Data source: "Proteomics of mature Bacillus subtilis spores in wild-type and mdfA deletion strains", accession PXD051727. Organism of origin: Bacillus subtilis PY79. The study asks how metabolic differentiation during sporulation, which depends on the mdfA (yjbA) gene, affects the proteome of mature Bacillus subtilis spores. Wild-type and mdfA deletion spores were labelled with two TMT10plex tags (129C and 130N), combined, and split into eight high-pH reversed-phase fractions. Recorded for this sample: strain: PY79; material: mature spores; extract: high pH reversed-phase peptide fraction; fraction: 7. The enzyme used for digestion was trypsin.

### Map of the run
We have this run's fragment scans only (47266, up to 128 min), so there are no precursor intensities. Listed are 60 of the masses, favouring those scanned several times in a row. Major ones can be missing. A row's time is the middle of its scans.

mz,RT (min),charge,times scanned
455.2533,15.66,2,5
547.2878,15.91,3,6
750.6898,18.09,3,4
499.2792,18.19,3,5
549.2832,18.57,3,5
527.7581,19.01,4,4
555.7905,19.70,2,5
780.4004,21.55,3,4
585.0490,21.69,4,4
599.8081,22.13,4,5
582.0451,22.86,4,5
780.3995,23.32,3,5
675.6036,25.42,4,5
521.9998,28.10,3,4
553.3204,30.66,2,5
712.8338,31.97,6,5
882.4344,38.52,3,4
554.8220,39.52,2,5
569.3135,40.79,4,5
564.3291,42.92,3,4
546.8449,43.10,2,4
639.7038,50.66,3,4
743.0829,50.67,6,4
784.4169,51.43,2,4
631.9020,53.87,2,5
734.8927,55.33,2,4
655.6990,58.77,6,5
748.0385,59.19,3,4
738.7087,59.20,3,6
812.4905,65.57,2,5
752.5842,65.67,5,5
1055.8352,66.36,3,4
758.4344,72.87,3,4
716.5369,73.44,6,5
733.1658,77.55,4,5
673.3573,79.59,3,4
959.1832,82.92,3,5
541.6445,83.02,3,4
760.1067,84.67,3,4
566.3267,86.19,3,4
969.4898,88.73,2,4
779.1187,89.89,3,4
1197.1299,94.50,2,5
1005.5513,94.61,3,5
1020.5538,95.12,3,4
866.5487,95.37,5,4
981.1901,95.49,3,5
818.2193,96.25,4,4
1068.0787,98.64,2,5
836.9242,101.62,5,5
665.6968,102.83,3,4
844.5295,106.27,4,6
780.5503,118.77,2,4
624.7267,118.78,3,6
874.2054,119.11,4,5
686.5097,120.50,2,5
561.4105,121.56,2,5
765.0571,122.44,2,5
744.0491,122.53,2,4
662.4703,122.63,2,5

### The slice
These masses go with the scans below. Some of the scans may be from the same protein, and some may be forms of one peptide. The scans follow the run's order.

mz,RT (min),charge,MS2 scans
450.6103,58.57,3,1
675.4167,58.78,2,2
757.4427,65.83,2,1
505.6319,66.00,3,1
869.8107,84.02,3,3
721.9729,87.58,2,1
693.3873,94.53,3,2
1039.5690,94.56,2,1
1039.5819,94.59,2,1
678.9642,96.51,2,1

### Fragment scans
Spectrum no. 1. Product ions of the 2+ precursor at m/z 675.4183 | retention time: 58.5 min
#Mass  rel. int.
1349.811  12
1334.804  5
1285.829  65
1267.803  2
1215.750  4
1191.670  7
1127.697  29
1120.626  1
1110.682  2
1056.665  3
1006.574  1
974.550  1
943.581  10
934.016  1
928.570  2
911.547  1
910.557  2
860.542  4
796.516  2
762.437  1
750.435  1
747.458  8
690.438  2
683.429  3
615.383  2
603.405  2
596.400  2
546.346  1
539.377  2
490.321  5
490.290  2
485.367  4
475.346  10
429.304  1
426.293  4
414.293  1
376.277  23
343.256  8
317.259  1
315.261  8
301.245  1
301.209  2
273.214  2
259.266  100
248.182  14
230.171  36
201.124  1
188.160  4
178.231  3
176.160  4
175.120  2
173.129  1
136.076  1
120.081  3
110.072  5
Call: [TMT6plex]-LM[Oxidation]IGSINK[TMT6plex] (confidence 0.90)
From: Putative glycerophosphodiester phosphodiesterase YhdW (yhdW, O07592)
Peak annotations: 230.17 -> cleaved tag | 315.26 -> a1 | 343.26 -> b1 | 376.28 -> y1 | 426.29 -> b2-CH4SO | 490.29 -> b2 | 490.32 -> y2 | 539.38 -> b3-CH4SO | 596.40 -> b4-CH4SO | 603.41 -> y3 | 683.43 -> b5-CH4SO | 690.44 -> y4 | 747.46 -> y5 | 796.52 -> b6-CH4SO | 860.54 -> y6 | 910.56 -> b7-CH4SO | 943.58 -> y7-CH4SO | 974.55 -> b7

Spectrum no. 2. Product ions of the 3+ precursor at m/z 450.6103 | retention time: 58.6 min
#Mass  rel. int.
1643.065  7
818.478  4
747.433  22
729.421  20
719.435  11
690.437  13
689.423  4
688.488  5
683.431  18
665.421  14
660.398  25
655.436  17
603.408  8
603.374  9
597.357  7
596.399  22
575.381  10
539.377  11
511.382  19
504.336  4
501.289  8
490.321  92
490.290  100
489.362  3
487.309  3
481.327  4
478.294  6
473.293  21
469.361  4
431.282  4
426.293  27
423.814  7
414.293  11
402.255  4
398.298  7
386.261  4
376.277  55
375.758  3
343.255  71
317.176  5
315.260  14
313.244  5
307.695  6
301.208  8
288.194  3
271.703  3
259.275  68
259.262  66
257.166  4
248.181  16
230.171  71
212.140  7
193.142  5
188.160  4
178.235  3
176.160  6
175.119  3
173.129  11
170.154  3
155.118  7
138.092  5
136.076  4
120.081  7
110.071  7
The same neutral mass as scan 1, in a different charge state and at about the same time. The peaks in common include scan 1's b1, b2, y1, y2, y3 and y4.
Call: [TMT6plex]-LM[Oxidation]IGSINK[TMT6plex] (confidence 0.99)
From: Putative glycerophosphodiester phosphodiesterase YhdW (yhdW, O07592)
Peak annotations: 230.17 -> cleaved tag | 315.26 -> a1 | 343.26 -> b1 | 376.28 -> y1 | 426.29 -> b2-CH4SO | 473.29 -> y2-NH3 | 490.29 -> b2 | 490.32 -> y2 | 539.38 -> b3-CH4SO | 575.38 -> a3 | 596.40 -> b4-CH4SO | 603.37 -> b3 | 603.41 -> y3 | 660.40 -> b4 | 683.43 -> b5-CH4SO | 690.44 -> y4 | 719.44 -> a5 | 729.42 -> b5-H2O | 747.43 -> b5

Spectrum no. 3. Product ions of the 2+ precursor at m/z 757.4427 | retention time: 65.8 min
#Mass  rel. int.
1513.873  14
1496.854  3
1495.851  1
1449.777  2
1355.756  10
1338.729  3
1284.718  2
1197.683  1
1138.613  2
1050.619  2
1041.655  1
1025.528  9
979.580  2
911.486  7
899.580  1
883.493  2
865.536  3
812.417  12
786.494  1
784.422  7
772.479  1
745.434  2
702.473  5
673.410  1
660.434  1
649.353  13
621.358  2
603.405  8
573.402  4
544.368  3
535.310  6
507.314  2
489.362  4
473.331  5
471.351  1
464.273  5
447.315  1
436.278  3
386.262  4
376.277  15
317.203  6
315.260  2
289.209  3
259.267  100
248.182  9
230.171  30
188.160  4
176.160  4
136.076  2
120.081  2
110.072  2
Call: [TMT6plex]-SFANYVNIK[TMT6plex] (confidence 0.99)
From: Putative glycerophosphodiester phosphodiesterase YhdW (yhdW, O07592)
Peak annotations: 120.08 -> F immonium | 136.08 -> Y immonium | 230.17 -> cleaved tag | 289.21 -> a1 | 317.20 -> b1 | 376.28 -> y1 | 436.28 -> a2 | 464.27 -> b2 | 471.35 -> y2-H2O | 489.36 -> y2 | 507.31 -> a3 | 535.31 -> b3 | 603.41 -> y3 | 621.36 -> a4 | 649.35 -> b4 | 702.47 -> y4 | 784.42 -> a5 | 812.42 -> b5 | 865.54 -> y5 | 883.49 -> a6 | 911.49 -> b6 | 979.58 -> y6 | 1025.53 -> b7 | 1050.62 -> y7 | 1138.61 -> b8 | 1197.68 -> y8

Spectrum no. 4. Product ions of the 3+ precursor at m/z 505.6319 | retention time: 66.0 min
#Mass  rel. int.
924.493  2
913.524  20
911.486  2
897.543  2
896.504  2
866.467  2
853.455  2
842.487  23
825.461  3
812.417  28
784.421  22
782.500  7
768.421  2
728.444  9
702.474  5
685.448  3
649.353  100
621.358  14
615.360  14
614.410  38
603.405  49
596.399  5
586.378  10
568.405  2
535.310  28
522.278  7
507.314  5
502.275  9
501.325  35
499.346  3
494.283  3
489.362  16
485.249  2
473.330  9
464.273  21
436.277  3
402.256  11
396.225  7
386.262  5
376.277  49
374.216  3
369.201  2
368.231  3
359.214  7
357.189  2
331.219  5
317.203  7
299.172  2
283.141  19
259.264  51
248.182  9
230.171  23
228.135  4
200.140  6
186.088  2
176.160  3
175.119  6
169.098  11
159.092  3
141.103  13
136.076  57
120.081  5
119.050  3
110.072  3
Call: [TMT6plex]-SFANYVNIK[TMT6plex] isolated at M+1 (confidence 0.99)
From: Putative glycerophosphodiester phosphodiesterase YhdW (yhdW, O07592)
Peak annotations: 120.08 -> F immonium | 136.08 -> Y immonium | 186.09 -> int. AN | 200.14 -> int. NI-CO | 228.14 -> int. NI | 230.17 -> cleaved tag | 317.20 -> b1 | 376.28 -> y1 | 436.28 -> a2 | 464.27 -> b2 | 489.36 -> y2 | 507.31 -> a3 | 535.31 -> b3 | 586.38 -> y3-NH3 | 603.41 -> y3 | 621.36 -> a4 | 649.35 -> b4 | 685.45 -> y4-NH3 | 702.47 -> y4 | 784.42 -> a5 | 812.42 -> b5 | 911.49 -> b6

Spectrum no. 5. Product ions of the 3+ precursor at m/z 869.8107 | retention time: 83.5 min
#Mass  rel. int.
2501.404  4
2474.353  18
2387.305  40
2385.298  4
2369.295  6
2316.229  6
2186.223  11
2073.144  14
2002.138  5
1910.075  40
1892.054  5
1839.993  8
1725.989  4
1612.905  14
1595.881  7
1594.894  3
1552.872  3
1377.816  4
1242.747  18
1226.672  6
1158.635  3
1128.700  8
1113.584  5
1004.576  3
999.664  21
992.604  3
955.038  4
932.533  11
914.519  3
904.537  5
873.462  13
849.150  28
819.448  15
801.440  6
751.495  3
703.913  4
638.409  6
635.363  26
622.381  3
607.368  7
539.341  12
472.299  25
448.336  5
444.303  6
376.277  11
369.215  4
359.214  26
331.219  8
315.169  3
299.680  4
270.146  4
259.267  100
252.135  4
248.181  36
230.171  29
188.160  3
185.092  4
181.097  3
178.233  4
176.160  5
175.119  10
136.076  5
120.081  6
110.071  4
Call: [TMT6plex]-ELYPSIPTAVITRPNFGM[Oxidation]LSR (confidence 0.90)
From: Putative glycerophosphodiester phosphodiesterase YhdW (yhdW, O07592)
Peak annotations: 120.08 -> F immonium | 136.08 -> Y immonium | 175.12 -> y1 | 230.17 -> cleaved tag | 252.14 -> int. PTA-H2O | 270.15 -> int. PTA | 331.22 -> a1 | 359.21 -> b1 | 369.22 -> int. PTAV | 444.30 -> a2 | 472.30 -> b2 | 607.37 -> a3 | 635.36 -> b3 | 801.44 -> b5-H2O | 819.45 -> b5 | 873.46 -> y8-CH4SO | 904.54 -> a6 | 914.52 -> b6-H2O | 932.53 -> b6

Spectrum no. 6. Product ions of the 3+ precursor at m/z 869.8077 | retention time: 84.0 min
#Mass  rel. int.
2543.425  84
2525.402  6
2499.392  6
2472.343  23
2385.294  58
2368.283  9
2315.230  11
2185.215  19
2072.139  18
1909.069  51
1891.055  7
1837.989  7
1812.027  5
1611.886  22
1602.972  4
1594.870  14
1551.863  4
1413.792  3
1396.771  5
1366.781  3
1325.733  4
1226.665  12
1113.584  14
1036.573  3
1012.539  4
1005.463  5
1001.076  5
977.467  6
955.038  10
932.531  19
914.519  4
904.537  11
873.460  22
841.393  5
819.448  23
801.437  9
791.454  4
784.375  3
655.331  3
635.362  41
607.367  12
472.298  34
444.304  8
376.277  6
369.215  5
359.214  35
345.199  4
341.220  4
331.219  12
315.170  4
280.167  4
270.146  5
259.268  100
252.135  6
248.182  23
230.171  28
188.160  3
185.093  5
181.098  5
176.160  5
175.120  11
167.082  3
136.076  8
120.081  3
Same precursor as scan 5. Shared peaks include scan 5's b1, b2, b3, b5, b6 and y1.
Call: [TMT6plex]-ELYPSIPTAVITRPNFGM[Oxidation]LSR (confidence 0.90)
From: Putative glycerophosphodiester phosphodiesterase YhdW (yhdW, O07592)
Peak annotations: 120.08 -> F immonium | 136.08 -> Y immonium | 175.12 -> y1 | 230.17 -> cleaved tag | 252.14 -> int. PTA-H2O | 270.15 -> int. PTA | 331.22 -> a1 | 359.21 -> b1 | 369.22 -> int. PTAV | 444.30 -> a2 | 472.30 -> b2 | 607.37 -> a3 | 635.36 -> b3 | 791.45 -> a5 | 801.44 -> b5-H2O | 819.45 -> b5 | 873.46 -> y8-CH4SO | 904.54 -> a6 | 914.52 -> b6-H2O | 932.53 -> b6 | 1413.79 -> y13-CH4SO | 1812.03 -> y17-CH4SO | 1909.07 -> y18-CH4SO | 2072.14 -> y19-CH4SO | 2185.22 -> y20-CH4SO

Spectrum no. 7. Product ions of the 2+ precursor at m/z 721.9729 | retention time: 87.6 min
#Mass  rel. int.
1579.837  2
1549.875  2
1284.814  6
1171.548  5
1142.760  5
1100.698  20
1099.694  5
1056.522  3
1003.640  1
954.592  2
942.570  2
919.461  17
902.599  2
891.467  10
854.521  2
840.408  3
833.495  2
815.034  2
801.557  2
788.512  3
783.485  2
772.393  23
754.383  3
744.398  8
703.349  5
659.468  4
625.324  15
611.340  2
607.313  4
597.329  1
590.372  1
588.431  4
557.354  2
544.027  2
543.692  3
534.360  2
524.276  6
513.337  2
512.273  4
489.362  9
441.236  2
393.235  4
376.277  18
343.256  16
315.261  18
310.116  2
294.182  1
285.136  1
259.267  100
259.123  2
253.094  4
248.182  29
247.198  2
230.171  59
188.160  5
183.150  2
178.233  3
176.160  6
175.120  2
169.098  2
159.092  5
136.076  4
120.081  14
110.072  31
Call: [TMT6plex]-IPTLEAVLK[TMT6plex] isolated at M+1 (confidence 0.90)
From: Putative glycerophosphodiester phosphodiesterase YhdW (yhdW, O07592)
Peak annotations: 230.17 -> cleaved tag | 315.26 -> a1 | 343.26 -> b1 | 376.28 -> y1 | 489.36 -> y2 | 588.43 -> y3 | 659.47 -> y4 | 783.49 -> b5 | 788.51 -> y5 | 854.52 -> b6 | 1099.69 -> y8 | 1100.70 -> y8 iso1

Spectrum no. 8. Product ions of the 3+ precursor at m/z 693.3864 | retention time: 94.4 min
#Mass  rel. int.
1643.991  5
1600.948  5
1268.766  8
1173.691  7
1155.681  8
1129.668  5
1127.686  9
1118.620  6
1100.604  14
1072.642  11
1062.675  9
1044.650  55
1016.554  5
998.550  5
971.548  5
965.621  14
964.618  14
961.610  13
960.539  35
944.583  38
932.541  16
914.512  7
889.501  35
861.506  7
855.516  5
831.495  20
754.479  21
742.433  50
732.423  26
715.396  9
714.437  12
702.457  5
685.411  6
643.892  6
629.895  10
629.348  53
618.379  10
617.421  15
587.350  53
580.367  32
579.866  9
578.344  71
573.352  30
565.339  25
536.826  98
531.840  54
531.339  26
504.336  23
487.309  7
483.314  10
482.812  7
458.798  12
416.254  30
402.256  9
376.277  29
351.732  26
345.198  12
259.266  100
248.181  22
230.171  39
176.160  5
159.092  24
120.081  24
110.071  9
Call: [TMT6plex]-N[Deamidated]GLNIFAWTVNNQK[TMT6plex] (confidence 0.98)
From: Putative glycerophosphodiester phosphodiesterase YhdW (yhdW, O07592)
Peak annotations: 120.08 -> F immonium | 159.09 -> W immonium | 230.17 -> cleaved tag | 345.20 -> b1 | 376.28 -> y1 | 416.25 -> y5^2 | 487.31 -> a3 | 504.34 -> y2 | 618.38 -> y3 | 629.35 -> b4 | 714.44 -> a5 | 715.40 -> y4-NH3 | 732.42 -> y4 | 742.43 -> b5 | 831.50 -> y5 | 861.51 -> a6 | 889.50 -> b6 | 932.54 -> y6 | 960.54 -> b7 | 1100.60 -> y7-H2O | 1118.62 -> y7

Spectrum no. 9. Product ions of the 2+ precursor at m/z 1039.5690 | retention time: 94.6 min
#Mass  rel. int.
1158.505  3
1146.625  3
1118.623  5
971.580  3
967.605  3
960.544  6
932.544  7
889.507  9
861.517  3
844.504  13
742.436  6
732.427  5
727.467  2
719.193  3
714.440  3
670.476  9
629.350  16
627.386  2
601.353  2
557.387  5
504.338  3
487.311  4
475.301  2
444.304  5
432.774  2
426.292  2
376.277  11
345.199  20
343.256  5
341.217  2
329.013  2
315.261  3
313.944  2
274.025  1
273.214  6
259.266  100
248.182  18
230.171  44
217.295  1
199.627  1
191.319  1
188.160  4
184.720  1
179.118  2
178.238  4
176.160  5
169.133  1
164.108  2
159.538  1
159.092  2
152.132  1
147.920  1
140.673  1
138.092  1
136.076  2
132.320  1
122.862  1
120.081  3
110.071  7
The same neutral mass as scan 8, in a different charge state and at about the same time. Shared peaks include scan 8's b5, b6, b7, y1, y2, y4, y6 and y7.
Call: [TMT6plex]-N[Deamidated]GLNIFAWTVNNQK[TMT6plex] (confidence 0.99)
From: Putative glycerophosphodiester phosphodiesterase YhdW (yhdW, O07592)
Peak annotations: 120.08 -> F immonium | 159.09 -> W immonium | 230.17 -> cleaved tag | 345.20 -> b1 | 376.28 -> y1 | 487.31 -> a3 | 504.34 -> y2 | 601.35 -> y3-NH3 | 629.35 -> b4 | 714.44 -> a5 | 732.43 -> y4 | 742.44 -> b5 | 889.51 -> b6 | 932.54 -> y6 | 960.54 -> b7 | 1118.62 -> y7 | 1146.63 -> b8

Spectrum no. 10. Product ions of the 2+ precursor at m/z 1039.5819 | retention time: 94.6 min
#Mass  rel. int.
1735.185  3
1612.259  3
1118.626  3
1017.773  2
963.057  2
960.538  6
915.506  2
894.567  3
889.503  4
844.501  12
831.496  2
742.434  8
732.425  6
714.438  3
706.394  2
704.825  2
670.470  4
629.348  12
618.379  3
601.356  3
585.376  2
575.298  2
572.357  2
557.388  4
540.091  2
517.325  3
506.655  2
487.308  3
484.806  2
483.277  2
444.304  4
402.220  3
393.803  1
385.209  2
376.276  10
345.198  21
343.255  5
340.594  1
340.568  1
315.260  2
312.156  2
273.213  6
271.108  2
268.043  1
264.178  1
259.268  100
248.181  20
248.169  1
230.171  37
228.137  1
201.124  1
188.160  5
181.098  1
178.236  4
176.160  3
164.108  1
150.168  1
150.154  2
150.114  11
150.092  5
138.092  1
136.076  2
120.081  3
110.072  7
Same neutral mass as scan 8, in a different charge state and at about the same time. The peaks in common include scan 8's b5, b6, b7, y1, y3, y4, y5 and y7.
Call: [TMT6plex]-N[Deamidated]GLNIFAWTVNNQK[TMT6plex] (confidence 0.99)
From: Putative glycerophosphodiester phosphodiesterase YhdW (yhdW, O07592)
Peak annotations: 120.08 -> F immonium | 230.17 -> cleaved tag | 345.20 -> b1 | 376.28 -> y1 | 402.22 -> b2 | 487.31 -> a3 | 601.36 -> y3-NH3 | 618.38 -> y3 | 629.35 -> b4 | 714.44 -> a5 | 732.43 -> y4 | 742.43 -> b5 | 831.50 -> y5 | 889.50 -> b6 | 915.51 -> y6-NH3 | 960.54 -> b7 | 1118.63 -> y7

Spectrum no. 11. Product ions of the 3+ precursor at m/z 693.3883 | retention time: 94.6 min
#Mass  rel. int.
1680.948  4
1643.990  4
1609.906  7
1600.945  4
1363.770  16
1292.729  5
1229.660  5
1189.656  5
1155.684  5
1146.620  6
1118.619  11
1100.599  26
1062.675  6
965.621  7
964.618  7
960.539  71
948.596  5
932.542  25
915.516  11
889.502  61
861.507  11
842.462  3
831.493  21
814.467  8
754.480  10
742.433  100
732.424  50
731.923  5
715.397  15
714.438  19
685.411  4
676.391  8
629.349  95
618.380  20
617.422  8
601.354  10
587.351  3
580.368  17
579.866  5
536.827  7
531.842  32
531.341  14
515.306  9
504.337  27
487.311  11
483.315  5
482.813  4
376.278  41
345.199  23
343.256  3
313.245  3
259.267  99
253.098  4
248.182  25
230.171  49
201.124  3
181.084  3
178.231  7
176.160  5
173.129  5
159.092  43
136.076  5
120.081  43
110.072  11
The same precursor as scan 8 and at about the same time. Recurring here: scan 8's b7, y1, y2, y3, y4, y5, y6 and y7.
Call: [TMT6plex]-N[Deamidated]GLNIFAWTVNNQK[TMT6plex] (confidence 0.99)
From: Putative glycerophosphodiester phosphodiesterase YhdW (yhdW, O07592)
Peak annotations: 120.08 -> F immonium | 159.09 -> W immonium | 173.13 -> int. TV-CO | 201.12 -> int. TV | 230.17 -> cleaved tag | 345.20 -> b1 | 376.28 -> y1 | 487.31 -> a3 | 504.34 -> y2 | 515.31 -> b3 | 601.35 -> y3-NH3 | 618.38 -> y3 | 629.35 -> b4 | 714.44 -> a5 | 715.40 -> y4-NH3 | 732.42 -> y4 | 742.43 -> b5 | 814.47 -> y5-NH3 | 831.49 -> y5 | 861.51 -> a6 | 889.50 -> b6 | 915.52 -> y6-NH3 | 932.54 -> y6 | 960.54 -> b7 | 1118.62 -> y7 | 1146.62 -> b8 | 1189.66 -> y8 | 1229.66 -> b9-H2O

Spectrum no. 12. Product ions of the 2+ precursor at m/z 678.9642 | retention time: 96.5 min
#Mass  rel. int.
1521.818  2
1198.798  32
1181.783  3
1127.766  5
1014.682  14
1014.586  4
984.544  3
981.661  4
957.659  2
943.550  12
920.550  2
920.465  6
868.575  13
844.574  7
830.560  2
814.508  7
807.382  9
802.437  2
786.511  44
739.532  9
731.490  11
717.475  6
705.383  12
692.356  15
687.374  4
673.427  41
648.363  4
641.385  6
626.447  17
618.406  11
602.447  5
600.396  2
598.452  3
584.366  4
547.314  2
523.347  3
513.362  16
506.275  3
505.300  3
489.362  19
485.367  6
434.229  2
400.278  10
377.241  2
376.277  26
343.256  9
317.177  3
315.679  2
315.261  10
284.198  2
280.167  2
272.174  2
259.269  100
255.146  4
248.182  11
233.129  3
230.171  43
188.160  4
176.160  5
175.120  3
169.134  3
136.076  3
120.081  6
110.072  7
Call: [TMT6plex]-IGLLIELK[TMT6plex] (confidence 0.99)
From: Putative glycerophosphodiester phosphodiesterase YhdW (yhdW, O07592)
Peak annotations: 230.17 -> cleaved tag | 284.20 -> int. GLL | 315.26 -> a1 | 343.26 -> b1 | 376.28 -> y1 | 400.28 -> b2 | 485.37 -> a3 | 489.36 -> y2 | 513.36 -> b3 | 598.45 -> a4 | 600.40 -> y3-H2O | 618.41 -> y3 | 626.45 -> b4 | 731.49 -> y4 | 739.53 -> b5 | 844.57 -> y5 | 868.58 -> b6 | 957.66 -> y6 | 981.66 -> b7 | 1014.68 -> y7

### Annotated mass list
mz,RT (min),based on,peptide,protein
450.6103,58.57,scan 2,[TMT6plex]-LM[Oxidation]IGSINK[TMT6plex],yhdW
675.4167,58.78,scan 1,[TMT6plex]-LM[Oxidation]IGSINK[TMT6plex],yhdW
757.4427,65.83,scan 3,[TMT6plex]-SFANYVNIK[TMT6plex],yhdW
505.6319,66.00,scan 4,[TMT6plex]-SFANYVNIK[TMT6plex] isolated at M+1,yhdW
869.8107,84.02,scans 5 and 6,[TMT6plex]-ELYPSIPTAVITRPNFGM[Oxidation]LSR,yhdW
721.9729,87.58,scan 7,[TMT6plex]-IPTLEAVLK[TMT6plex] isolated at M+1,yhdW
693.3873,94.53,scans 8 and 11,[TMT6plex]-N[Deamidated]GLNIFAWTVNNQK[TMT6plex],yhdW
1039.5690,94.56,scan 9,[TMT6plex]-N[Deamidated]GLNIFAWTVNNQK[TMT6plex],yhdW
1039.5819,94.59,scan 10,[TMT6plex]-N[Deamidated]GLNIFAWTVNNQK[TMT6plex],yhdW
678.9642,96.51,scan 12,[TMT6plex]-IGLLIELK[TMT6plex],yhdW

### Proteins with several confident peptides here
- Scans 1, 2, 3, 4, 5, 6, 7, 8, 9, 10, 11 and 12: 6 peptides of Putative glycerophosphodiester phosphodiesterase YhdW (yhdW, O07592). These scans cover residues 88-96, 102-109, 149-169, 177-185 and 192-213 of its 243 residues.